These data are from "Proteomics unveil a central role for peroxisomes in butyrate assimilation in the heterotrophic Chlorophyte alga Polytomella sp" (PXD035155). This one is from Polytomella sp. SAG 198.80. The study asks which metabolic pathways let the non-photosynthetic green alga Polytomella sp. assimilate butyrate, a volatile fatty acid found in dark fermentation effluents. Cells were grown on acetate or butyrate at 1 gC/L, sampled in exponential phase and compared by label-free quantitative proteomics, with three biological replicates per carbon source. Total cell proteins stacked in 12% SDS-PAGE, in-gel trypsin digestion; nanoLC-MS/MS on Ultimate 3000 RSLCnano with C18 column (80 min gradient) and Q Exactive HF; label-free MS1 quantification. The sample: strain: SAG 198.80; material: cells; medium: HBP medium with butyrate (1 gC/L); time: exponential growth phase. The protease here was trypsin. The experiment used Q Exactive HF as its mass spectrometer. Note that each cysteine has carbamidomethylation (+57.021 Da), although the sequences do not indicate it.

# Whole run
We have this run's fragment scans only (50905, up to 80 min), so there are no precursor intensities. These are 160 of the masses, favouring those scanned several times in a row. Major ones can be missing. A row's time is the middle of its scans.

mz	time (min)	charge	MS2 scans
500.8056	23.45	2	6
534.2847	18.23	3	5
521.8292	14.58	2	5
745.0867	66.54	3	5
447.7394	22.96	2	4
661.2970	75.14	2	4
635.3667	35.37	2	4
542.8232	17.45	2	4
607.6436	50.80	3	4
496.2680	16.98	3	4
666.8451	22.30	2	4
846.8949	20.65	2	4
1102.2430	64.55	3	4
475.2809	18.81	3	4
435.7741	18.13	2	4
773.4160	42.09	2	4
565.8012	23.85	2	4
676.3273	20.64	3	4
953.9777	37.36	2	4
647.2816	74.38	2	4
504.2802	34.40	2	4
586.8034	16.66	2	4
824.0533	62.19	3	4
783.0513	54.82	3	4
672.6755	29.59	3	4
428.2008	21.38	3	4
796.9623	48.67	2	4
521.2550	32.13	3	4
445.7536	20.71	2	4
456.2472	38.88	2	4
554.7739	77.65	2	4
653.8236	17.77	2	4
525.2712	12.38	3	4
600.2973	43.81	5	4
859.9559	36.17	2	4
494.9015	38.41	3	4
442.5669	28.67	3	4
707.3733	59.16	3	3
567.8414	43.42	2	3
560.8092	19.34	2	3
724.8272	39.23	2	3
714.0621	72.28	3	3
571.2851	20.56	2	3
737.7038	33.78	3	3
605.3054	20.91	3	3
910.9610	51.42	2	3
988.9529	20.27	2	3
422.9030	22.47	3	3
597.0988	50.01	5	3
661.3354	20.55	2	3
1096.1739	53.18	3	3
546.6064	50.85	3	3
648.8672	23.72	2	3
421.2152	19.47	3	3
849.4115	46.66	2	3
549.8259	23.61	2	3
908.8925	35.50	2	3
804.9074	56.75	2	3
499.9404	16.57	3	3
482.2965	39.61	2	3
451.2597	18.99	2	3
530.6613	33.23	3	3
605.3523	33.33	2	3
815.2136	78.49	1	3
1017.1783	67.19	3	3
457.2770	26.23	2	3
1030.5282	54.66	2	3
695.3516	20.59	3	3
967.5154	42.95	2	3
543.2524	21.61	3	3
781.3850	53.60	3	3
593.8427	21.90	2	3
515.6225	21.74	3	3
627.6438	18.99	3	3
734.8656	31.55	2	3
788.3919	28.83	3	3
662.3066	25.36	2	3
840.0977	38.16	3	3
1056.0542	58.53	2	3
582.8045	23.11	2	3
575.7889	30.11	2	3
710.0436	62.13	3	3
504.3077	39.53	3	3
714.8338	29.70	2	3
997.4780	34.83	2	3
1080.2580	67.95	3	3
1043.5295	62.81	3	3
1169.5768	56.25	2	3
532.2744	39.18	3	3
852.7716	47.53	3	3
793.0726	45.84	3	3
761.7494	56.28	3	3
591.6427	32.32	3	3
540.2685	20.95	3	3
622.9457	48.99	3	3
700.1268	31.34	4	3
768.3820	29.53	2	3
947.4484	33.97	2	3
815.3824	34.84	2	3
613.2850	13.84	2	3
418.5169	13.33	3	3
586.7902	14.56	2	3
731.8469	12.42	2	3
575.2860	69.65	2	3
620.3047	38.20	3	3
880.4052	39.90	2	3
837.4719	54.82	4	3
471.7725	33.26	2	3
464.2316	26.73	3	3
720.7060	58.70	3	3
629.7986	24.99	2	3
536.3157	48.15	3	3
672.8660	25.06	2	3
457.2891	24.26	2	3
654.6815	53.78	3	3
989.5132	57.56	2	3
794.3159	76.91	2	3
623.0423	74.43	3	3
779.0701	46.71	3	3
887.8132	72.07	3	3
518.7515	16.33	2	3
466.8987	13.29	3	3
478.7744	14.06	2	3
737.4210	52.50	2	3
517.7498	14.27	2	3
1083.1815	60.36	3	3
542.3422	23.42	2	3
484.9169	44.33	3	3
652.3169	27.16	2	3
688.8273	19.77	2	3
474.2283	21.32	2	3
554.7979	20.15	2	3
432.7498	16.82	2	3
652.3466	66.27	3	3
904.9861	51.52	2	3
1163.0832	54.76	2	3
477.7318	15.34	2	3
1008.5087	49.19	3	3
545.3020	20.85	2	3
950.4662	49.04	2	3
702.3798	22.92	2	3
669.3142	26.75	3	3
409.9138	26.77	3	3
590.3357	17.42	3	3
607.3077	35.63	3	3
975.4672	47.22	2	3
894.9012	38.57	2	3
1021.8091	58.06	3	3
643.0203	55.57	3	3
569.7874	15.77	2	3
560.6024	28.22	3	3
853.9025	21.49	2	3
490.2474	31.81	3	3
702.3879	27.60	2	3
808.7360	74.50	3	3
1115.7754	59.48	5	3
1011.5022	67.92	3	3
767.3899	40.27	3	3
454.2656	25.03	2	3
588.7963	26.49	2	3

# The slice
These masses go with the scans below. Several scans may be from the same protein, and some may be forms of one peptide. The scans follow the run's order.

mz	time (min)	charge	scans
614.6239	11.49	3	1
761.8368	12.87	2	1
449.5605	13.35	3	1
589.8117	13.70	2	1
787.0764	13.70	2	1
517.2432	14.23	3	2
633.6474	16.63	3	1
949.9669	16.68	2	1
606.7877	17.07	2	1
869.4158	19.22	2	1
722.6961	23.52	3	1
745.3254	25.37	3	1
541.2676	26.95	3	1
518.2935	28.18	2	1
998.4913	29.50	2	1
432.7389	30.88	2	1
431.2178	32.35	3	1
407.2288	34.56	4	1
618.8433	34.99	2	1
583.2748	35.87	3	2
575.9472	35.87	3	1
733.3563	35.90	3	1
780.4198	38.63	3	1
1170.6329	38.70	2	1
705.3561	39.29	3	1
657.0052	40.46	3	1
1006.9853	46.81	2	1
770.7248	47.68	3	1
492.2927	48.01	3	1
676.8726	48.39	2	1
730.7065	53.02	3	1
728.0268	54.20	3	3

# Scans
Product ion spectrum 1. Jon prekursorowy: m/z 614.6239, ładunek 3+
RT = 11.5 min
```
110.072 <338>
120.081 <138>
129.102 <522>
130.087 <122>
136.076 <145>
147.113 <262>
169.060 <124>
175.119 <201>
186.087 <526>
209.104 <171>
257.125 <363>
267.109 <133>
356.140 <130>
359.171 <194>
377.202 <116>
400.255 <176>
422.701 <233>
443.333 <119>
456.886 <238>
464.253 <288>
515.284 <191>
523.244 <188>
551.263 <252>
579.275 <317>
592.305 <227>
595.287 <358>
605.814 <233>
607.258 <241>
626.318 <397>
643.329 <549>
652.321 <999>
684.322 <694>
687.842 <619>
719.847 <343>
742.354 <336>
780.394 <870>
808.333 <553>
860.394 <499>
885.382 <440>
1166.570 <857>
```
Top candidate: ANAFAHESGIHQDGM[+15.9949]LK 99%
Source protein: 2-isopropylmalate synthase (PPAR00522_LOCUS18002, A0A7S0VD69, Polytomella parva)
Matched peaks: imm H = 110.07, imm F = 120.08, y1-H2O = 129.10, y1-NH3 = 130.09, y1 = 147.11, b2-NH3 = 169.06, b2 = 186.09, b3 = 257.13, y4-CH4SO = 400.26, y7^2 = 422.70, y4 = 464.25, y5-CH4SO = 515.28, y5 = 579.28, y12-CH4SO^2 = 652.32, y12^2 = 684.32, y13-CH4SO^2 = 687.84, y13^2 = 719.85, y7-CH4SO = 780.39, b9 = 885.38, y11-CH4SO = 1166.57

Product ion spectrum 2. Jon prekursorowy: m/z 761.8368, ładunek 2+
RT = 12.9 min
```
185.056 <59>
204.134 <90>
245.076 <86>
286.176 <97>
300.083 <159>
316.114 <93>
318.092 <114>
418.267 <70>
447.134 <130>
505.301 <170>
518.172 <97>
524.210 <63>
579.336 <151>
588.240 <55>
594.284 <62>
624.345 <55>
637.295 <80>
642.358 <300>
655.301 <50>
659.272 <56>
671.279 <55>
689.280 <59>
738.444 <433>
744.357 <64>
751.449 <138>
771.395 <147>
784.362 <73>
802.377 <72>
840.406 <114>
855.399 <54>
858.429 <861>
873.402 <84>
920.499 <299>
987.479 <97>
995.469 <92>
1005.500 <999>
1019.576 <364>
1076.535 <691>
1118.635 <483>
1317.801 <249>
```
Top candidate: DSDEAFSEHSTLGK 99%
Source protein: 2-isopropylmalate synthase (PPAR00522_LOCUS18002, A0A7S0VD69, Polytomella parva)
Matched peaks: b2-H2O = 185.06, y2 = 204.13, int(DE) = 245.08, b3-H2O = 300.08, int(DEA) = 316.11, b3 = 318.09, y4 = 418.27, b4 = 447.13, y5 = 505.30, b5 = 518.17, y11-H2O^2 = 594.28, y6-H2O = 624.35, y6 = 642.36, y7 = 771.40, y8 = 858.43, y9-H2O = 987.48, y9 = 1005.50, y10 = 1076.54

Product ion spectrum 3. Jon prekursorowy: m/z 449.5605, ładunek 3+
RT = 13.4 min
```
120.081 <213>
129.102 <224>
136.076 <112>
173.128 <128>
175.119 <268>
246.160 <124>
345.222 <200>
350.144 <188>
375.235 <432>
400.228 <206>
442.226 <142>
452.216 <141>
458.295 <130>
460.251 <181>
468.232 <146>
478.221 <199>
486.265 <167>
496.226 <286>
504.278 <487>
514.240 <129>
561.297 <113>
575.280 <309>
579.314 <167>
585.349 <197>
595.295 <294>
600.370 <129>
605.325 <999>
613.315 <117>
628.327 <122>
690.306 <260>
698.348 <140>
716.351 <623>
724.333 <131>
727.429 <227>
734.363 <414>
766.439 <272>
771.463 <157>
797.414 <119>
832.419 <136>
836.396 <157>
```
Top candidate: QHTFVETESIR 99%
Source protein: Coatomer subunit delta (PPAR00522_LOCUS19927, A0A6U0YUR0, Polytomella parva)
Matched peaks: imm F = 120.08, y1 = 175.12, b3-NH3 = 350.14, y3 = 375.24, y4-H2O = 486.27, b4-H2O = 496.23, y4 = 504.28, b4 = 514.24, b5-H2O = 595.30, y5 = 605.33, b5 = 613.32, y6-H2O = 716.35, b6-H2O = 724.33, y6 = 734.36

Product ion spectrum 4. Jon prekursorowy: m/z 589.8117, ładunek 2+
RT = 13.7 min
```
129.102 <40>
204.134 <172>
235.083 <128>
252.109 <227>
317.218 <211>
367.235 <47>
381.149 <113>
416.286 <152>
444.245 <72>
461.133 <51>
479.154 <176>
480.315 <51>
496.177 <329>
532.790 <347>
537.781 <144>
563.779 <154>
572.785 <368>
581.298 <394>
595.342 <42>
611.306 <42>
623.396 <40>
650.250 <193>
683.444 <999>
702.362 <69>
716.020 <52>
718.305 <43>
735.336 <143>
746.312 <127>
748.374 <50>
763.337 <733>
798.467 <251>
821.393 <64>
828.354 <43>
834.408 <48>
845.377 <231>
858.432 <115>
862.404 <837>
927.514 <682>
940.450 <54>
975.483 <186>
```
Top candidate: NHEDPGIVLGK 99%
Source protein: 2-isopropylmalate synthase (PPAR00522_LOCUS18002, A0A7S0VD69, Polytomella parva)
Matched peaks: y1-H2O = 129.10, y2 = 204.13, b2-NH3 = 235.08, b2 = 252.11, y3 = 317.22, int(PGIV) = 367.24, b3 = 381.15, y4 = 416.29, b4-NH3 = 479.15, int(PGIVL) = 480.32, b4 = 496.18, y10^2 = 532.79, p-NH3^2 = 581.30, b6 = 650.25, y7 = 683.44, a7 = 735.34, b7-NH3 = 746.31, b7 = 763.34, y8 = 798.47, a8 = 834.41, b8-NH3 = 845.38, b8 = 862.40, y9 = 927.51, b9 = 975.48

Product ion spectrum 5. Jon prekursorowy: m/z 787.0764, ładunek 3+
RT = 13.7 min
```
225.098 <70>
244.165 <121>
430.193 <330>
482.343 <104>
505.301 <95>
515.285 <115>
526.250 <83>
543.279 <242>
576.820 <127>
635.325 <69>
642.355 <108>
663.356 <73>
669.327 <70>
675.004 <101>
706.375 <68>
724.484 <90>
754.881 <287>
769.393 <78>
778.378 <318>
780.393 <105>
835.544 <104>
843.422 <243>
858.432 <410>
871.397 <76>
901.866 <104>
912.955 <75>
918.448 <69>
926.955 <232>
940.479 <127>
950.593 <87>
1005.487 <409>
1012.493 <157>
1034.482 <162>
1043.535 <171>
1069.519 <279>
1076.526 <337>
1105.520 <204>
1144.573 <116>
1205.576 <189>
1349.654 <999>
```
Top candidate: VIIRPAGKDSDEAFSEHSTLGK selected as M+2 90%
Source protein: 2-isopropylmalate synthase (PPAR00522_LOCUS18002, A0A7S0VD69, Polytomella parva)
Matched peaks: b4 = 482.34, y5 = 505.30, b11^2 = 576.82, y6 = 642.36, p-H2O^3 = 780.39, b8 = 835.54, y8 = 858.43, b17-NH3^2 = 918.45, b17^2 = 926.96, b9 = 950.59, y9 = 1005.49, b19-NH3^2 = 1012.49, y10 = 1076.53, y11 = 1205.58

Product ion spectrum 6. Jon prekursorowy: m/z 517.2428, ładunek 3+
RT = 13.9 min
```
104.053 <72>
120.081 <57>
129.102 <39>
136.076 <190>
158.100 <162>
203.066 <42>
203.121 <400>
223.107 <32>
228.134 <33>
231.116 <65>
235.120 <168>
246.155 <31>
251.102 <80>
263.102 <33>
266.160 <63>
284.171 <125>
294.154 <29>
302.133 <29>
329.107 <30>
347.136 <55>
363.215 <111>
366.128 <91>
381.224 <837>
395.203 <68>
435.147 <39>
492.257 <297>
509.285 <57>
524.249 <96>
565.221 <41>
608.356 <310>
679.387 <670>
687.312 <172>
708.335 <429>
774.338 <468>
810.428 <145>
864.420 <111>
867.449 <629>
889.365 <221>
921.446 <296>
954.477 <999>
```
Top candidate: MVSDYSGMAVQPHK 99%
Source protein: 2-isopropylmalate synthase (PPAR00522_LOCUS18002, A0A7S0VD69, Polytomella parva)
Matched peaks: imm M = 104.05, y1-H2O = 129.10, imm Y = 136.08, int(SD) = 203.07, a2 = 203.12, int(YS-CO) = 223.11, int(VQ) = 228.13, b2 = 231.12, int(PH) = 235.12, int(YS) = 251.10, y2-H2O = 266.16, y2 = 284.17, int(VSD) = 302.13, int(SGMA) = 347.14, y3-H2O = 363.22, int(SDY) = 366.13, y3 = 381.22, y4-NH3 = 492.26, y4 = 509.29, y5 = 608.36, y6 = 679.39, y7 = 810.43, y8 = 867.45, y9 = 954.48

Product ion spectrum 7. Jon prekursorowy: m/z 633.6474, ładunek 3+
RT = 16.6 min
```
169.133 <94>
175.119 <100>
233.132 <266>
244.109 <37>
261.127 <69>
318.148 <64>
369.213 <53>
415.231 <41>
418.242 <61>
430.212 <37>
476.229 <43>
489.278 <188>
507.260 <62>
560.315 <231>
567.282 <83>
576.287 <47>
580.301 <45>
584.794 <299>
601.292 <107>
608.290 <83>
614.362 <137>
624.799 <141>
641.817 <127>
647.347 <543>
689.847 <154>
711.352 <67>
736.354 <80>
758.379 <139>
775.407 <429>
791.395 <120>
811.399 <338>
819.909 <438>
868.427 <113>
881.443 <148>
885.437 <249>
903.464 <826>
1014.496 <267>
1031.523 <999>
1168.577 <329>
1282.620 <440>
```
Top candidate: M[+15.9949]IGWLNHQQQSAATAAR 99%
Source protein: 2-isopropylmalate synthase (PPAR00522_LOCUS18002, A0A7S0VD69, Polytomella parva)
Matched peaks: y1 = 175.12, a2 = 233.13, int(GW) = 244.11, b2 = 261.13, b3 = 318.15, y4 = 418.24, y5 = 489.28, y10-H2O^2 = 507.26, y6 = 560.32, y11-NH3^2 = 576.29, y11^2 = 584.79, y12^2 = 641.82, y7 = 647.35, y13-NH3^2 = 689.85, y8-NH3 = 758.38, y8 = 775.41, y14^2 = 791.40, y15-NH3^2 = 811.40, y15^2 = 819.91, y9 = 903.46, y10-NH3 = 1014.50, y10 = 1031.52, y11 = 1168.58, y12 = 1282.62

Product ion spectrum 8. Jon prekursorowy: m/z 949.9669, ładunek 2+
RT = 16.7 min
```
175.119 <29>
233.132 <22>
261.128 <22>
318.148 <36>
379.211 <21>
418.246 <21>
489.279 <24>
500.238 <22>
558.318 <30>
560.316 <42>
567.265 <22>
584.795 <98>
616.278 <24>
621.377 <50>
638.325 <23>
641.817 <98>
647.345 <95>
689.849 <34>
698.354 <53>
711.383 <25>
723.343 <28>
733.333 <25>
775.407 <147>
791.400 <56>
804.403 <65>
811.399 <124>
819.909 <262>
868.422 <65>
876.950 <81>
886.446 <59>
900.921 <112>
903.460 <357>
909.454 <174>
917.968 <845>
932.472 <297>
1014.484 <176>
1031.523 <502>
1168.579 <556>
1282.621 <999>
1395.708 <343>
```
Same neutral mass as scan 7, in a different charge state and at about the same time. Shared peaks include scan 7's y9, y10, y11, y11^2, y12, y12^2, y14^2 and y15^2.
Top candidate: M[+15.9949]IGWLNHQQQSAATAAR 99%
Source protein: 2-isopropylmalate synthase (PPAR00522_LOCUS18002, A0A7S0VD69, Polytomella parva)
Matched peaks: y1 = 175.12, a2 = 233.13, b2 = 261.13, b3 = 318.15, y4 = 418.25, y5 = 489.28, y6 = 560.32, y11^2 = 584.80, y12^2 = 641.82, y7 = 647.35, y13-NH3^2 = 689.85, y13^2 = 698.35, y8 = 775.41, y14^2 = 791.40, y15-NH3^2 = 811.40, y15^2 = 819.91, b7 = 868.42, y9-NH3 = 886.45, y9 = 903.46, p-CH4SO^2 = 917.97, b8-CH4SO = 932.47, y10 = 1031.52, y11 = 1168.58, y12 = 1282.62, y13 = 1395.71

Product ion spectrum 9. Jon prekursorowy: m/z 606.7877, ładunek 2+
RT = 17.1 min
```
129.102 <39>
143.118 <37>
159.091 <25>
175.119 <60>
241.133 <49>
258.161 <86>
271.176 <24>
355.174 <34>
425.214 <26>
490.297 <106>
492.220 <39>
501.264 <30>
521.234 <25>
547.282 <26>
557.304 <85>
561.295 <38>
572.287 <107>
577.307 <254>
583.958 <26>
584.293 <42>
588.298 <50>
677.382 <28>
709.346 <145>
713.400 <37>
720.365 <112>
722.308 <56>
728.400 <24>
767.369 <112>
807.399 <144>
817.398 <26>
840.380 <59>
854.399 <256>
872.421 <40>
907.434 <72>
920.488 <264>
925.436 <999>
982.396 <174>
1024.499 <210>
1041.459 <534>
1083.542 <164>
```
Top candidate: GIGGSMHFYSR selected as M+1 99%
Source protein: Pyruvate dehydrogenase E1 component subunit alpha (PPAR00522_LOCUS11481, A0A7S0UY10, Polytomella parva)
Matched peaks: a2 = 143.12, y1 = 175.12, y5^2 = 355.17, y3 = 425.21, y9^2 = 521.23, y4 = 572.29, y5 = 709.35, y6 = 840.38, y9 = 1041.46

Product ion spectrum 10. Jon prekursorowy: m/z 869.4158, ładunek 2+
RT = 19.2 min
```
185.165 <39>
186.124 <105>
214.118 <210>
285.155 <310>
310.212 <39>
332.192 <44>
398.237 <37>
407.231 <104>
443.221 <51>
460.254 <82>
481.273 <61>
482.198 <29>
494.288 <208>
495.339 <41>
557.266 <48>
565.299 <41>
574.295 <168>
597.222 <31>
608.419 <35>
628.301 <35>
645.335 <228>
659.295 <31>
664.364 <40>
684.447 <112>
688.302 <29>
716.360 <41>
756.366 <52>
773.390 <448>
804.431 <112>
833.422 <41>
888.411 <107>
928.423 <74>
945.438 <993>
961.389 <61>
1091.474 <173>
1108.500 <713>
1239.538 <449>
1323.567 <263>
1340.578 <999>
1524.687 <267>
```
Top candidate: NVAITMYGDGAANQGQK 99%
Source protein: Pyruvate dehydrogenase E1 component subunit alpha (PPAR00522_LOCUS11481, A0A7S0UY10, Polytomella parva)
Matched peaks: a2 = 186.12, b2 = 214.12, b3 = 285.16, y3 = 332.19, b4 = 398.24, y4-NH3 = 443.22, y4 = 460.25, b5-H2O = 481.27, y5-NH3 = 557.27, y5 = 574.30, y6-NH3 = 628.30, y6 = 645.34, y7 = 716.36, y8-NH3 = 756.37, y8 = 773.39, y9 = 888.41, y10-NH3 = 928.42, y10 = 945.44, y11-NH3 = 1091.47, y11 = 1108.50, y12 = 1239.54, y13-NH3 = 1323.57, y13 = 1340.58, y15 = 1524.69

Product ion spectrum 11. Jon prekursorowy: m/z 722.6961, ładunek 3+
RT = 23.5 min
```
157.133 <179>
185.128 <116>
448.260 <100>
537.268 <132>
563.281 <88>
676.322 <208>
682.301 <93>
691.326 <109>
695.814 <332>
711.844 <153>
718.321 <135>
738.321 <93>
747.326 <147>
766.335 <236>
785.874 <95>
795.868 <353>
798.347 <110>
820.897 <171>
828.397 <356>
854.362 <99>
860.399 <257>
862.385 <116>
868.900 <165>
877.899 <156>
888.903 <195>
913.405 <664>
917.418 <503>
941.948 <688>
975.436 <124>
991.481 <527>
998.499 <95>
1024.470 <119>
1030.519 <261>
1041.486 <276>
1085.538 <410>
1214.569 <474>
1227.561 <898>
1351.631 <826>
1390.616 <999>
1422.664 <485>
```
Top candidate: AIVGANAFAHESGIHQDGMLK 99%
Source protein: 2-isopropylmalate synthase (PPAR00522_LOCUS18002, A0A7S0VD69, Polytomella parva)
Matched peaks: a2 = 157.13, b2 = 185.13, y4 = 448.26, y5 = 563.28, y12^2 = 676.32, y13^2 = 711.84, y15^2 = 820.90, y7 = 828.40, y16-H2O^2 = 868.90, y18^2 = 941.95, y19^2 = 991.48, y9 = 998.50, y10 = 1085.54, y11 = 1214.57, y12 = 1351.63, y13 = 1422.66

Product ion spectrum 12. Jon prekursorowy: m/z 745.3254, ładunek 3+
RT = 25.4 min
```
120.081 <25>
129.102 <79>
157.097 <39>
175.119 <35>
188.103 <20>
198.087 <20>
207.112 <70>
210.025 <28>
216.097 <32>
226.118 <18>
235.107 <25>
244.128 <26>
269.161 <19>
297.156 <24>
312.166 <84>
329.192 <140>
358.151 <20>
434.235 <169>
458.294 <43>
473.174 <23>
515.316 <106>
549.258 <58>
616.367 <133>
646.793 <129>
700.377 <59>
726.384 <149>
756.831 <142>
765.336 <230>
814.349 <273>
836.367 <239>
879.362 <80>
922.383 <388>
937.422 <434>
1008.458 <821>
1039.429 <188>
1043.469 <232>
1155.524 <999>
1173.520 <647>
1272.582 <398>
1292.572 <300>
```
Top candidate: GVSFSEN[+0.9840]GYHFATASEDGTTR 98%
Source protein: Pre-mRNA-processing factor 19 (PPAR00522_LOCUS7383, A0A7S0YHM9, Polytomella parva)
Matched peaks: imm F = 120.08, a2 = 129.10, b2 = 157.10, y1 = 175.12, int(SF-CO) = 207.11, b3-H2O = 226.12, int(SF) = 235.11, b3 = 244.13, int(GYH) = 358.15, y4 = 434.24, int(N[+0.9840]GYH) = 473.17, y5 = 549.26, y12^2 = 646.79, y14^2 = 756.83, y7 = 765.34, y15^2 = 814.35, y8 = 836.37, y17^2 = 922.38, y9 = 937.42, y10 = 1008.46, y19^2 = 1039.43, y11 = 1155.52, y12 = 1292.57

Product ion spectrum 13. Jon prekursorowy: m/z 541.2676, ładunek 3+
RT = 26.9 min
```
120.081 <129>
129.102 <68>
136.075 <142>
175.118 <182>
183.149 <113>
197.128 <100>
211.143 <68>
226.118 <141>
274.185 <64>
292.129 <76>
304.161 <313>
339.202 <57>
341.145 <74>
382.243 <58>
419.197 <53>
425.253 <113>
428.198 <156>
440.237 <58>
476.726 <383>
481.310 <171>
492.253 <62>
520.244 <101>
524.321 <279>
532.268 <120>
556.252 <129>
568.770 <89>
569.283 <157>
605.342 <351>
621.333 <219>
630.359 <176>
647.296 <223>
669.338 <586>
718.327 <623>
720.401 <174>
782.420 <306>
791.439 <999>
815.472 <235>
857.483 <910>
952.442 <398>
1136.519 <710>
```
Top candidate: FPQLPSPHADLDER 99%
Source protein: Methyltransferase type 11 domain-containing protein (PPAR00522_LOCUS6135, A0A7S0UWG5, Polytomella parva)
Matched peaks: imm F = 120.08, y1 = 175.12, y2 = 304.16, int(PQL) = 339.20, y7-H2O^2 = 419.20, y7^2 = 428.20, y8^2 = 476.73, y9^2 = 520.24, y4 = 532.27, y10^2 = 568.77, y5 = 647.30, y6 = 718.33, y8 = 952.44, y10 = 1136.52

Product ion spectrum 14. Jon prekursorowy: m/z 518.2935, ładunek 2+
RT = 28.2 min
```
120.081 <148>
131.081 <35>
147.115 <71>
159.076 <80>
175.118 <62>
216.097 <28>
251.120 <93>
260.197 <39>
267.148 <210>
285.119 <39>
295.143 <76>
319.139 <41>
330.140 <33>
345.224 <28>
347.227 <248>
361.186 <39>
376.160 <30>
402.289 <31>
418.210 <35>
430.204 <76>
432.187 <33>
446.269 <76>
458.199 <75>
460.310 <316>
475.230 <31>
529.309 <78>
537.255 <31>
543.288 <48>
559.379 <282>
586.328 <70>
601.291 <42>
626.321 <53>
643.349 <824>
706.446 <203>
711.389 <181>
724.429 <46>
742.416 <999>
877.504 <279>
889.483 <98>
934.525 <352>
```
Top candidate: TGRRYGLGR 50%
Source protein: Uncharacterized protein (PPAR00522_LOCUS3167, A0A7S0YF16, Polytomella parva), if the peptide is right
Matched peaks: a2 = 131.08, b2 = 159.08, y1 = 175.12, y3 = 345.22, y7 = 877.50, y8 = 934.53

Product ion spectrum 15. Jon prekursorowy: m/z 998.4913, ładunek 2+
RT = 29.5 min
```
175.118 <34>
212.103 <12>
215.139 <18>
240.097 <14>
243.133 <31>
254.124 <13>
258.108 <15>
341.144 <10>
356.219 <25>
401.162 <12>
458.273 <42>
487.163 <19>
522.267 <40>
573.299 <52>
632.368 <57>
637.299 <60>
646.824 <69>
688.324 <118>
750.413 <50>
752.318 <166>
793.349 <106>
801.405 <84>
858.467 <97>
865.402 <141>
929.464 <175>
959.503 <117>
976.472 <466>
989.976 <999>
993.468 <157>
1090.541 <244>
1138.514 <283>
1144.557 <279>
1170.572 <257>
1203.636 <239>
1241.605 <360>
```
Top candidate: NRETYEIMTPESVGLTR 90%
Source protein: 2-isopropylmalate synthase (PPAR00522_LOCUS18002, A0A7S0VD69, Polytomella parva)
Matched peaks: y1 = 175.12, int(LT) = 215.14, int(EI) = 243.13, b2-NH3 = 254.12, y6 = 632.37, b6 = 793.35, y8 = 858.47, y9 = 959.50, p-NH3^2 = 989.98, y10 = 1090.54, b9 = 1138.51, y11 = 1203.64

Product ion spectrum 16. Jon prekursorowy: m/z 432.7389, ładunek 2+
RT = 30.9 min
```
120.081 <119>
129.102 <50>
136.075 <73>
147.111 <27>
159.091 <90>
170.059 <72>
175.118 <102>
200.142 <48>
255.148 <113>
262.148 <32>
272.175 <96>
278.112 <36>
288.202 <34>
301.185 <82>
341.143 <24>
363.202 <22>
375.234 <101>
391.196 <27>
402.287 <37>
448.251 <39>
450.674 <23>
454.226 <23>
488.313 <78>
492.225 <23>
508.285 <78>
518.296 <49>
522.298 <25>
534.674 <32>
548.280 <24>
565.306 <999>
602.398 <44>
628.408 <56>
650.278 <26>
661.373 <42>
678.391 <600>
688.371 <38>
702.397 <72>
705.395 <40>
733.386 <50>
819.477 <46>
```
Top candidate: WLGGYLR 95%
Source protein: Methyltransferase type 11 domain-containing protein (PPAR00522_LOCUS6135, A0A7S0UWG5, Polytomella parva)
Matched peaks: imm Y = 136.08, imm W = 159.09, y1 = 175.12, a2 = 272.18, int(GGY) = 278.11, y2 = 288.20, int(LGGY) = 391.20, y4 = 508.29, y5-NH3 = 548.28, y5 = 565.31, y6 = 678.39

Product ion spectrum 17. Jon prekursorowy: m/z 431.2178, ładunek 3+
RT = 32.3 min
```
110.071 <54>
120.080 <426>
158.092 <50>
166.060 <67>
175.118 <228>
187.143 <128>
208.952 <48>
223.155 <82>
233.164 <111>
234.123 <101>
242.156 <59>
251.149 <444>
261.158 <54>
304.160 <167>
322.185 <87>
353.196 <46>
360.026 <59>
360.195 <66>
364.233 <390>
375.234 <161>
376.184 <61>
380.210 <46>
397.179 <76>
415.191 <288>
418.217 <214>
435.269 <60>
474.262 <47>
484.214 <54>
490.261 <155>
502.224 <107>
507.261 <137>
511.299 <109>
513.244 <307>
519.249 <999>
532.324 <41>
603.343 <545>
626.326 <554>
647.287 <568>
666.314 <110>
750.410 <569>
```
Top candidate: IHLFDFSQER 99%
Source protein: Pre-mRNA-processing factor 19 (PPAR00522_LOCUS7383, A0A7S0YHM9, Polytomella parva)
Matched peaks: imm H = 110.07, imm F = 120.08, y1-NH3 = 158.09, y1 = 175.12, a2 = 223.16, int(LF-CO) = 233.16, b2 = 251.15, int(LF) = 261.16, y2 = 304.16, b3 = 364.23, int(LFD) = 376.18, y3-NH3 = 415.19, y4-NH3 = 502.22, b4 = 511.30, int(HLFD) = 513.24, y4 = 519.25, b5 = 626.33, y5 = 666.31

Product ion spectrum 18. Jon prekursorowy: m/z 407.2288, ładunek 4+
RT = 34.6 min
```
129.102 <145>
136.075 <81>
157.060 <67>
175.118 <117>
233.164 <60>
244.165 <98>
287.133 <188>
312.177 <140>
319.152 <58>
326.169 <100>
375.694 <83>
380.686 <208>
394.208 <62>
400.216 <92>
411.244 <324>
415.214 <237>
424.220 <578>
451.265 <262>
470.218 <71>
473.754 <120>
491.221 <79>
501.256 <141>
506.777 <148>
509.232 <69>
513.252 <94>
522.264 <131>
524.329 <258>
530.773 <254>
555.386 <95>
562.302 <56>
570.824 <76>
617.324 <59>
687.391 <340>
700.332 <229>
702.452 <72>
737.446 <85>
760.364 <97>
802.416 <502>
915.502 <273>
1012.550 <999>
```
Top candidate: SDALVKPLDYLVHR 99%
Source protein: Uncharacterized protein (PPAR00522_LOCUS11348, A0A7S0UYM3, Polytomella parva)
Matched peaks: imm Y = 136.08, y1 = 175.12, y2 = 312.18, int(PLD) = 326.17, y3 = 411.24, y8^2 = 506.78, y4 = 524.33, y9^2 = 570.82, y5 = 687.39, y6 = 802.42, y7 = 915.50, y8 = 1012.55

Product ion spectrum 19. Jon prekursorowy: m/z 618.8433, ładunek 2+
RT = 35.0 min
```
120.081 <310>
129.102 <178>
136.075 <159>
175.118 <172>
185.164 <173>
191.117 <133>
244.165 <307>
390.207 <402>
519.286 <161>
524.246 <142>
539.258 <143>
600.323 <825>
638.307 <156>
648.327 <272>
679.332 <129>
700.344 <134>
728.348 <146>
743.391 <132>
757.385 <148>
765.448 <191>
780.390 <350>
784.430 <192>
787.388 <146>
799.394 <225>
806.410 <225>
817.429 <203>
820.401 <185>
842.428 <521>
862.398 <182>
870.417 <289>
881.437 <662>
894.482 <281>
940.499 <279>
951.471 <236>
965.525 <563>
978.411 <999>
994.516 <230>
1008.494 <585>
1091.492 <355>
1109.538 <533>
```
Top candidate: TAVAEYALSLAK 80%
Source protein: Helicase ATP-binding domain-containing protein (PPAR00522_LOCUS2927, A0A7S0URZ7, Polytomella parva), if the peptide is right
Matched peaks: y1-H2O = 129.10, imm Y = 136.08, a3 = 244.17, y7 = 765.45, y8 = 894.48, y9 = 965.53

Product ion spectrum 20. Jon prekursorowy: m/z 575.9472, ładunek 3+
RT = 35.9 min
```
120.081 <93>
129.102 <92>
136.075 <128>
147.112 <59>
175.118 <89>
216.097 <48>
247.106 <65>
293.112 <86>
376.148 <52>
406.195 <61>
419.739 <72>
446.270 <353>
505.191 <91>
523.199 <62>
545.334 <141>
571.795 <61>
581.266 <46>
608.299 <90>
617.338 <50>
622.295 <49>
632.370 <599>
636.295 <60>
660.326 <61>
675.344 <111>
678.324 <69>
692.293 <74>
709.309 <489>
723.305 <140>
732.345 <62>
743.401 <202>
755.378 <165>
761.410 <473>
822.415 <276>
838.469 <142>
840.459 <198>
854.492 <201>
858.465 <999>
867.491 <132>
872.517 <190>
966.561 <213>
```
Compared with scan 15, this peptide measures about 270.15 Da lighter. Recurring here: that scan's y1, y6 and y8. Shifted by that mass: that scan's b6 to 523.20 (b4 here).
Top candidate: ETYEIMTPESVGLTR 99%
Source protein: 2-isopropylmalate synthase (PPAR00522_LOCUS18002, A0A7S0VD69, Polytomella parva)
Matched peaks: imm Y = 136.08, y1 = 175.12, int(YE) = 293.11, b3-H2O = 376.15, int(YEI) = 406.20, y4 = 446.27, b4-H2O = 505.19, b4 = 523.20, y5 = 545.33, y6 = 632.37, y7-H2O = 743.40, y7 = 761.41, y8-H2O = 840.46, y8 = 858.47

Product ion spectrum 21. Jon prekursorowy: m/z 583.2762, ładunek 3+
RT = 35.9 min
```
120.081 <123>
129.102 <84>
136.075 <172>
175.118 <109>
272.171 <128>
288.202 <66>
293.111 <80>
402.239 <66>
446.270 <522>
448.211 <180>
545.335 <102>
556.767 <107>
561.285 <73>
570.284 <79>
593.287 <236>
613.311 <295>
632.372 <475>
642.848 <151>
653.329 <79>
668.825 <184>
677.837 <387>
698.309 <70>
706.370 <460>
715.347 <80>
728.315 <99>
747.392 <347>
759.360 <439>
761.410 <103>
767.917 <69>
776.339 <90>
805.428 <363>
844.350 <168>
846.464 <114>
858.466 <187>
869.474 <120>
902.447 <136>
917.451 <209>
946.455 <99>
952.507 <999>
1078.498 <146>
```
Top candidate: unidentified

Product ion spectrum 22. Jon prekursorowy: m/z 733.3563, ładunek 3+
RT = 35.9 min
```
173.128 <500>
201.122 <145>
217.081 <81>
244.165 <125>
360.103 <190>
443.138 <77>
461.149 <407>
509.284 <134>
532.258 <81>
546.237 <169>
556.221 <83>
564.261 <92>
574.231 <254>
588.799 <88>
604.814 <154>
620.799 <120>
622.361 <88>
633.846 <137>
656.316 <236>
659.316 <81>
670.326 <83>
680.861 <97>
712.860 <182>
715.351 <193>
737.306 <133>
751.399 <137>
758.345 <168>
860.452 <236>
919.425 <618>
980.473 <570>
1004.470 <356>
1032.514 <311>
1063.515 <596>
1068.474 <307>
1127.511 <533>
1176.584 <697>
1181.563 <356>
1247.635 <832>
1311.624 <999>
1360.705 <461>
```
Top candidate: SITDEDILALM[+15.9949]NDELHQPK 99%
Source protein: 2-isopropylmalate synthase (PPAR00522_LOCUS18002, A0A7S0VD69, Polytomella parva)
Matched peaks: a2 = 173.13, b2 = 201.12, y2 = 244.17, int(DED) = 360.10, int(TDED) = 461.15, y4 = 509.28, y9-CH4SO^2 = 532.26, b5 = 546.24, y9^2 = 564.26, y10-CH4SO^2 = 588.80, y10^2 = 620.80, y5 = 622.36, y11^2 = 656.32, y12-CH4SO^2 = 680.86, y12^2 = 712.86, y6 = 751.40, y8 = 980.47, y9-CH4SO = 1063.52, y9 = 1127.51, y11-CH4SO = 1247.64, y11 = 1311.62, y12-CH4SO = 1360.71

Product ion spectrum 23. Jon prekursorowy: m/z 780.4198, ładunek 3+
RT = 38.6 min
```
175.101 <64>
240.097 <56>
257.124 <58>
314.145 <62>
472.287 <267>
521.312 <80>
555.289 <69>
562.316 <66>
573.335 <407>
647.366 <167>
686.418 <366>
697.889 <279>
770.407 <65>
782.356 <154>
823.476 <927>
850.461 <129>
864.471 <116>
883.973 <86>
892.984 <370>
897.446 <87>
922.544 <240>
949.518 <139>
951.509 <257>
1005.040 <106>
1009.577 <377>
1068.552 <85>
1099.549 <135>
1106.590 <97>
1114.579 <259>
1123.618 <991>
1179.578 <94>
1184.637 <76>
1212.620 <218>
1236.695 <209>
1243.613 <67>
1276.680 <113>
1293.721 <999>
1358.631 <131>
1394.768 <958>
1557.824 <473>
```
Top candidate: GQQQLGGLYTGINSVHITPLSR 99%
Source protein: 2-isopropylmalate synthase (PPAR00522_LOCUS18002, A0A7S0VD69, Polytomella parva)
Matched peaks: int(QQ) = 257.12, b3 = 314.15, y4 = 472.29, b5 = 555.29, y10^2 = 562.32, y5 = 573.34, y12^2 = 647.37, y6 = 686.42, y13^2 = 697.89, y14-H2O^2 = 770.41, y7 = 823.48, y16^2 = 864.47, y17^2 = 892.98, y8 = 922.54, y18^2 = 949.52, y19-NH3^2 = 1005.04, y9 = 1009.58, y10-NH3 = 1106.59, y10 = 1123.62, y11 = 1236.70, y12 = 1293.72, y13 = 1394.77, y14 = 1557.82
Apparently also in the isolation window: AMDEYTSEIFLGGK, 2+, precursor 780.86. Ions: y8 = 850.46, y9 = 951.51, y10 = 1114.58, y11 = 1243.61

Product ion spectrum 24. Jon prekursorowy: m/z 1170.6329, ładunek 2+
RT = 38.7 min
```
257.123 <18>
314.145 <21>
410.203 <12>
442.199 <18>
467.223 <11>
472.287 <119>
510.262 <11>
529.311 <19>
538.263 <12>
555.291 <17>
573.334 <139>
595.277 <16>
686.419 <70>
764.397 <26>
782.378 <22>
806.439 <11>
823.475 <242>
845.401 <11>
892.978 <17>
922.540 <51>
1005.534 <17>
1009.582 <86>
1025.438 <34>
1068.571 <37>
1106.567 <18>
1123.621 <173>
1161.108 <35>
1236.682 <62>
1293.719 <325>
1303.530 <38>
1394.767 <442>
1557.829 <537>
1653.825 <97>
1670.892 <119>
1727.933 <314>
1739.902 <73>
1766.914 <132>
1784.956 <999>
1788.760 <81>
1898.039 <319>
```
Top candidate: GQQQLGGLYTGINSVHITPLSR selected as M+1 99%
Source protein: 2-isopropylmalate synthase (PPAR00522_LOCUS18002, A0A7S0VD69, Polytomella parva)
Matched peaks: int(QQ) = 257.12, b3 = 314.15, b4 = 442.20, y4 = 472.29, b5-NH3 = 538.26, b5 = 555.29, y5 = 573.33, b6-NH3 = 595.28, y6 = 686.42, b8-H2O = 764.40, y7-NH3 = 806.44, y7 = 823.48, y17^2 = 892.98, y8 = 922.54, y9 = 1009.58, y20-H2O^2 = 1068.57, y10 = 1123.62, p-H2O^2 = 1161.11, y11 = 1236.68, y12 = 1293.72, y13 = 1394.77, y14 = 1557.83, b16 = 1653.83, y15 = 1670.89, y16 = 1727.93, b17 = 1766.91, y17 = 1784.96, y18 = 1898.04

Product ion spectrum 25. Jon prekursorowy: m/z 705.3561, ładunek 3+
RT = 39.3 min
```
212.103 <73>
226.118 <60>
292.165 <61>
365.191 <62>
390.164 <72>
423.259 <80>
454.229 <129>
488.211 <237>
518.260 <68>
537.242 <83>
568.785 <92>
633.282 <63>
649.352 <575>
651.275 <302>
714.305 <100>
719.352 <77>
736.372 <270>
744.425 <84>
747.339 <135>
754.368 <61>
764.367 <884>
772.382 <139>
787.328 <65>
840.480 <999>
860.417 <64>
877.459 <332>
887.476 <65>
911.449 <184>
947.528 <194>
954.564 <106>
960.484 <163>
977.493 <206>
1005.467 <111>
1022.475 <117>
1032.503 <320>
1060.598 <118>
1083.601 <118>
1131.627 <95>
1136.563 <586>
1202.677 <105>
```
Top candidate: NIHNDGLITPQFDPEYKL 90%
Source protein: Pyruvate dehydrogenase E1 component subunit alpha (PPAR00522_LOCUS11481, A0A7S0UY10, Polytomella parva)
Matched peaks: int(PQ) = 226.12, int(YK) = 292.17, b3 = 365.19, int(PEY) = 390.16, y3 = 423.26, int(PQFD) = 488.21, int(PEYK) = 518.26, y9^2 = 568.79, b6-H2O = 633.28, y5 = 649.35, b6 = 651.28, int(PQFDPE) = 714.31, a7 = 736.37, b7-NH3 = 747.34, b7 = 764.37, b8-NH3 = 860.42, b8 = 877.46, y7 = 911.45, b9-H2O = 960.48, y8-NH3 = 1022.48, y9 = 1136.56

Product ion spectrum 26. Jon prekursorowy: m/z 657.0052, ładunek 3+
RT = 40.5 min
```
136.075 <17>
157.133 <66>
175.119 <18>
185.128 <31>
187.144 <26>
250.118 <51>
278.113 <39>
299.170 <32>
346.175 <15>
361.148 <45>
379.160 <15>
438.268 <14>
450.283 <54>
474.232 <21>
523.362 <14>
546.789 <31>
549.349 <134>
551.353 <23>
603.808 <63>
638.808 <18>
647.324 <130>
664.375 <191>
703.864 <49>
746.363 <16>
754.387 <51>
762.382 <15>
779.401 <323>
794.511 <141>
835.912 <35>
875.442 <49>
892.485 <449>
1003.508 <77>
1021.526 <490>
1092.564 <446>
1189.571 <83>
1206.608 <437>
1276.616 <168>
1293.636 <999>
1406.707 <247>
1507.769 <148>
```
Top candidate: ALNYTLSNAELDDVFKR 99%
Source protein: 2-isopropylmalate synthase (PPAR00522_LOCUS18002, A0A7S0VD69, Polytomella parva)
Matched peaks: imm Y = 136.08, a2 = 157.13, y1 = 175.12, b2 = 185.13, int(NY-CO) = 250.12, int(NY) = 278.11, b3 = 299.17, int(NYT-H2O) = 361.15, int(NYT) = 379.16, y3 = 450.28, y9^2 = 546.79, y4 = 549.35, y10^2 = 603.81, y11-NH3^2 = 638.81, y11^2 = 647.32, y5 = 664.38, y12^2 = 703.86, b7-NH3 = 746.36, y13^2 = 754.39, y6-NH3 = 762.38, y6 = 779.40, y14^2 = 835.91, y7 = 892.49, y8-H2O = 1003.51, y8 = 1021.53, y9 = 1092.56, y10-NH3 = 1189.57, y10 = 1206.61, y11-NH3 = 1276.62, y11 = 1293.64, y13 = 1507.77

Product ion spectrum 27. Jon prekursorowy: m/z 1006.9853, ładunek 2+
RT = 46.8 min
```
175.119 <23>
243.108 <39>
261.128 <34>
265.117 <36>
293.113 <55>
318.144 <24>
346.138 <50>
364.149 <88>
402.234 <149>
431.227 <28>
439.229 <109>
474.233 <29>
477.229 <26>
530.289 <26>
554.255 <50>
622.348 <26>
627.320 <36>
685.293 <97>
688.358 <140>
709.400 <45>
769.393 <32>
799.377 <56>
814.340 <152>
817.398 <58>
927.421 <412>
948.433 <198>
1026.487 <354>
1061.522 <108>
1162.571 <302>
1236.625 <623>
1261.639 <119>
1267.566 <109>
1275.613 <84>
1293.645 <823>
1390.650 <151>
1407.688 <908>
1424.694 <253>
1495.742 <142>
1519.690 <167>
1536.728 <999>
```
Top candidate: EYAIENGPIVLEMDTYR 99%
Source protein: Pyruvate dehydrogenase E1 component subunit alpha (PPAR00522_LOCUS11481, A0A7S0UY10, Polytomella parva)
Matched peaks: y1 = 175.12, a2 = 265.12, b2 = 293.11, b3-H2O = 346.14, b3 = 364.15, y3 = 439.23, b4 = 477.23, y4 = 554.26, y5 = 685.29, y6 = 814.34, y7 = 927.42, y8 = 1026.49, y10 = 1236.63, y11 = 1293.65, y12-NH3 = 1390.65, y12 = 1407.69, y13 = 1536.73

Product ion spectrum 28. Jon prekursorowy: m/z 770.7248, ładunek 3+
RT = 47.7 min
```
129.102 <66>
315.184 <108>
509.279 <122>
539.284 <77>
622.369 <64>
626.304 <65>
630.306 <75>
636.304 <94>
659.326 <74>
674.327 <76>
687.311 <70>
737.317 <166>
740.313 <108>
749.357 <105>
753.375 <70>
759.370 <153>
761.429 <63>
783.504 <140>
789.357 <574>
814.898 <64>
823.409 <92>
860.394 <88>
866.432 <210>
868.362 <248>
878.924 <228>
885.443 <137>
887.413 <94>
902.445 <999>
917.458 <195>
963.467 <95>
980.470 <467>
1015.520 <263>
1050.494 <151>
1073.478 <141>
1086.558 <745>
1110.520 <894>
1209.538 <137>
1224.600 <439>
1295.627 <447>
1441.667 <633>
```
Relative to scan 22, the neutral mass is about 112.11 Da heavier. Recurring here: that scan's y4, y5 and y8.
Top candidate: KSITDEDILALMNDELHQPK 90%
Source protein: 2-isopropylmalate synthase (PPAR00522_LOCUS18002, A0A7S0VD69, Polytomella parva)
Matched peaks: y1-H2O = 129.10, y4 = 509.28, y5 = 622.37, b6 = 674.33, b7 = 789.36, y7 = 866.43, b8 = 902.45, y8 = 980.47, b9 = 1015.52, b10 = 1086.56, y10 = 1224.60, y11 = 1295.63

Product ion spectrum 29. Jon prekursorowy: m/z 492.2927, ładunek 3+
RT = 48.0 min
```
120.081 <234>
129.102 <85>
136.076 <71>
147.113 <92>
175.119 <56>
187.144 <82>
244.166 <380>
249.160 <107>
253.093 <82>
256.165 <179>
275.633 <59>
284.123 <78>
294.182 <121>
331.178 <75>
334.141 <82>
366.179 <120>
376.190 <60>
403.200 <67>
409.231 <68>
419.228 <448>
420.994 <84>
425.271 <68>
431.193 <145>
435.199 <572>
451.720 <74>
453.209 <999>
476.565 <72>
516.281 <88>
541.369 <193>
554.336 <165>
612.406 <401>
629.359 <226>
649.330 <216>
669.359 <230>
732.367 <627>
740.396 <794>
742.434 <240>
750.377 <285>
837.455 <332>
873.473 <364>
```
Top candidate: HDLSPVTLAALLPK 99%
Source protein: Uncharacterized protein (PPAR00522_LOCUS20329, A0A7S0YRP4, Polytomella parva)
Matched peaks: y1-H2O = 129.10, y1 = 147.11, y2 = 244.17, b2 = 253.09, int(LAA) = 256.17, b5^2 = 275.63, b3 = 366.18, b4-H2O = 435.20, b4 = 453.21, y5 = 541.37, y6 = 612.41, b6 = 649.33, b7-H2O = 732.37, b7 = 750.38

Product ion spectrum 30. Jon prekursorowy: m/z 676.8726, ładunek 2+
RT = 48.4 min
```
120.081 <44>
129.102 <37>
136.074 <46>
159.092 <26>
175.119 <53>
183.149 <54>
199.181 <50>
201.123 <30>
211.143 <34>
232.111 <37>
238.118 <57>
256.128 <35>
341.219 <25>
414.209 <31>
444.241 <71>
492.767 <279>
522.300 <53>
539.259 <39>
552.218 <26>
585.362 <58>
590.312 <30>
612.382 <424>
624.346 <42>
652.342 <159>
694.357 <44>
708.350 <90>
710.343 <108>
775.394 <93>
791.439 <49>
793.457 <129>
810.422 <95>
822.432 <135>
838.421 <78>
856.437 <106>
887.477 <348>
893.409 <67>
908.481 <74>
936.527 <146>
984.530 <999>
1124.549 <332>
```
Top candidate: ASPLPPASWLWK 50%
Source protein: Pyruvate dehydrogenase E1 component subunit alpha (PPAR00522_LOCUS11481, A0A7S0UY10, Polytomella parva), if the peptide is right
Matched peaks: y1-H2O = 129.10, imm W = 159.09, b3-H2O = 238.12, b3 = 256.13, y7^2 = 444.24, y8^2 = 492.77, int(PPASW) = 539.26, int(PPASWL) = 652.34, y7 = 887.48, y8 = 984.53

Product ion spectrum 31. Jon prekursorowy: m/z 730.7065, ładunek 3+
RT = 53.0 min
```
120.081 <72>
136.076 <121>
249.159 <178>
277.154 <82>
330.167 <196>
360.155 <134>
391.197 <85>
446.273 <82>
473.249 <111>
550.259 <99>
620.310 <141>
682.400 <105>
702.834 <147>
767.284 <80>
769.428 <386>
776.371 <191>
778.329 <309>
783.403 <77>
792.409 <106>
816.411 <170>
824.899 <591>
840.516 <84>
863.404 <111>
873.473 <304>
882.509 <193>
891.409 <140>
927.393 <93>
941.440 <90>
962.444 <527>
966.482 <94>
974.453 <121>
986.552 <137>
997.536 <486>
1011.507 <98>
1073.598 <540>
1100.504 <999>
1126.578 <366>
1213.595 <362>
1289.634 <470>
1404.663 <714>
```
Top candidate: SEILVPFDYEDLSHVASLR 99%
Source protein: ELMO domain-containing protein (PPAR00522_LOCUS22401, A0A7S0VQS0, Polytomella parva)
Matched peaks: imm F = 120.08, imm Y = 136.08, b3 = 330.17, int(PFD) = 360.16, y4 = 446.27, y6 = 682.40, y12^2 = 702.83, int(PFDYED) = 767.28, y7 = 769.43, y13^2 = 776.37, y14^2 = 824.90, y8 = 882.51, y9 = 997.54, y10 = 1126.58, y11 = 1289.63, y12 = 1404.66

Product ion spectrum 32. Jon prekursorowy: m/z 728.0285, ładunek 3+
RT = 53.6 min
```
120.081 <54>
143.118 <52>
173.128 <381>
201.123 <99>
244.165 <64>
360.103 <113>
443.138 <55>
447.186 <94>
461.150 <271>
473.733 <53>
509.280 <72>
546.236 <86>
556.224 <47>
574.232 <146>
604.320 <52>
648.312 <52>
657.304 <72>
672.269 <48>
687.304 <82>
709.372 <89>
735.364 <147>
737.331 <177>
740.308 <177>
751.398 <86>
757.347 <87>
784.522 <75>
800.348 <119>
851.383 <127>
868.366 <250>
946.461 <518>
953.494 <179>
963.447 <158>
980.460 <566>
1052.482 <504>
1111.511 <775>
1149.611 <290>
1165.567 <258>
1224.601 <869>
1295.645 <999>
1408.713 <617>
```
Compared with scan 22, this peptide measures about 15.98 Da lighter. The peaks in common include that scan's b2, b5, y2, y4, y6 and y8. Shifted by that mass, divided by the ion's charge: that scan's y9 to 1111.51, y11 to 1295.65, y11^2 to 648.31.
Top candidate: SITDEDILALMNDELHQPK 99%
Source protein: 2-isopropylmalate synthase (PPAR00522_LOCUS18002, A0A7S0VD69, Polytomella parva)
Matched peaks: a2 = 173.13, b2 = 201.12, y2 = 244.17, int(DED) = 360.10, int(TDED) = 461.15, y4 = 509.28, b5 = 546.24, y11^2 = 648.31, y6 = 751.40, y8-NH3 = 963.45, y8 = 980.46, y9 = 1111.51, y10 = 1224.60, y11 = 1295.65, y12 = 1408.71

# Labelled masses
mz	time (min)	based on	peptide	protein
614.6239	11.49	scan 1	ANAFAHESGIHQDGM[+15.9949]LK	2-isopropylmalate synthase (A0A7S0VD69)
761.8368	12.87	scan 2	DSDEAFSEHSTLGK	2-isopropylmalate synthase (A0A7S0VD69)
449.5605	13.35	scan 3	QHTFVETESIR	Coatomer subunit delta (A0A6U0YUR0)
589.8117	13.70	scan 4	NHEDPGIVLGK	2-isopropylmalate synthase (A0A7S0VD69)
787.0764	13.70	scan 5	VIIRPAGKDSDEAFSEHSTLGK selected as M+2	2-isopropylmalate synthase (A0A7S0VD69)
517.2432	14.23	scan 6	MVSDYSGMAVQPHK	2-isopropylmalate synthase (A0A7S0VD69)
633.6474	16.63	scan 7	M[+15.9949]IGWLNHQQQSAATAAR	2-isopropylmalate synthase (A0A7S0VD69)
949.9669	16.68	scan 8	M[+15.9949]IGWLNHQQQSAATAAR	2-isopropylmalate synthase (A0A7S0VD69)
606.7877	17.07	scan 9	GIGGSMHFYSR selected as M+1	Pyruvate dehydrogenase E1 component subunit alpha (A0A7S0UY10)
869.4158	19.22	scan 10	NVAITMYGDGAANQGQK	Pyruvate dehydrogenase E1 component subunit alpha (A0A7S0UY10)
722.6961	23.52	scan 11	AIVGANAFAHESGIHQDGMLK	2-isopropylmalate synthase (A0A7S0VD69)
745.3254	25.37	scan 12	GVSFSEN[+0.9840]GYHFATASEDGTTR	Pre-mRNA-processing factor 19 (A0A7S0YHM9)
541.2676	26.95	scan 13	FPQLPSPHADLDER	Methyltransferase type 11 domain-containing protein (A0A7S0UWG5)
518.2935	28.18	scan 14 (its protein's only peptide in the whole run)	TGRRYGLGR (only a guess)	Uncharacterized protein (A0A7S0YF16), if the peptide is right (rests on one peptide)
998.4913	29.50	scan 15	NRETYEIMTPESVGLTR	2-isopropylmalate synthase (A0A7S0VD69)
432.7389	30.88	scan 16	WLGGYLR	Methyltransferase type 11 domain-containing protein (A0A7S0UWG5)
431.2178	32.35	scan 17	IHLFDFSQER	Pre-mRNA-processing factor 19 (A0A7S0YHM9)
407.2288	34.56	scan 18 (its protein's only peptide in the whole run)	SDALVKPLDYLVHR	Uncharacterized protein (A0A7S0UYM3) (rests on one peptide)
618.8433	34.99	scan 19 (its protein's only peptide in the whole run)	TAVAEYALSLAK (uncertain)	Helicase ATP-binding domain-containing protein (A0A7S0URZ7), if the peptide is right (rests on one peptide)
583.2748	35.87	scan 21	no label	-
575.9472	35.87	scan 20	ETYEIMTPESVGLTR	2-isopropylmalate synthase (A0A7S0VD69)
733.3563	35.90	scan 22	SITDEDILALM[+15.9949]NDELHQPK	2-isopropylmalate synthase (A0A7S0VD69)
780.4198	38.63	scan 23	GQQQLGGLYTGINSVHITPLSR	2-isopropylmalate synthase (A0A7S0VD69)
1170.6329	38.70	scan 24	GQQQLGGLYTGINSVHITPLSR selected as M+1	2-isopropylmalate synthase (A0A7S0VD69)
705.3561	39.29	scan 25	NIHNDGLITPQFDPEYKL	Pyruvate dehydrogenase E1 component subunit alpha (A0A7S0UY10)
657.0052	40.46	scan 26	ALNYTLSNAELDDVFKR	2-isopropylmalate synthase (A0A7S0VD69)
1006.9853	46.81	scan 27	EYAIENGPIVLEMDTYR	Pyruvate dehydrogenase E1 component subunit alpha (A0A7S0UY10)
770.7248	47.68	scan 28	KSITDEDILALMNDELHQPK	2-isopropylmalate synthase (A0A7S0VD69)
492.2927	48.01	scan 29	HDLSPVTLAALLPK	Uncharacterized protein (A0A7S0YRP4)
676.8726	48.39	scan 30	ASPLPPASWLWK (only a guess)	Pyruvate dehydrogenase E1 component subunit alpha (A0A7S0UY10), if the peptide is right
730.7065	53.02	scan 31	SEILVPFDYEDLSHVASLR	ELMO domain-containing protein (A0A7S0VQS0)
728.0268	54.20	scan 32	SITDEDILALMNDELHQPK	2-isopropylmalate synthase (A0A7S0VD69)

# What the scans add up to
- Scans 1, 2, 4, 5, 6, 7, 8, 11, 15, 20, 22, 23, 24, 26, 28 and 32: 13 peptides of 2-isopropylmalate synthase (PPAR00522_LOCUS18002, A0A7S0VD69, Polytomella parva). These scans cover residues 314-398, 411-427, 436-455, 534-555 and 584-600 of its 606 residues.
- Scans 9, 10, 25 and 27: 4 peptides of Pyruvate dehydrogenase E1 component subunit alpha (PPAR00522_LOCUS11481, A0A7S0UY10, Polytomella parva). These scans cover residues 150-160, 192-208, 275-291 and 381-398 of its 398 residues. Scan 30 may belong here too.
- Scans 12 and 17: 2 peptides of Pre-mRNA-processing factor 19 (PPAR00522_LOCUS7383, A0A7S0YHM9, Polytomella parva). These scans cover residues 235-244 and 398-418 of its 524 residues.
- Scans 13 and 16: 2 peptides of Methyltransferase type 11 domain-containing protein (PPAR00522_LOCUS6135, A0A7S0UWG5, Polytomella parva). These scans cover residues 29-42 and 253-259 of its 337 residues.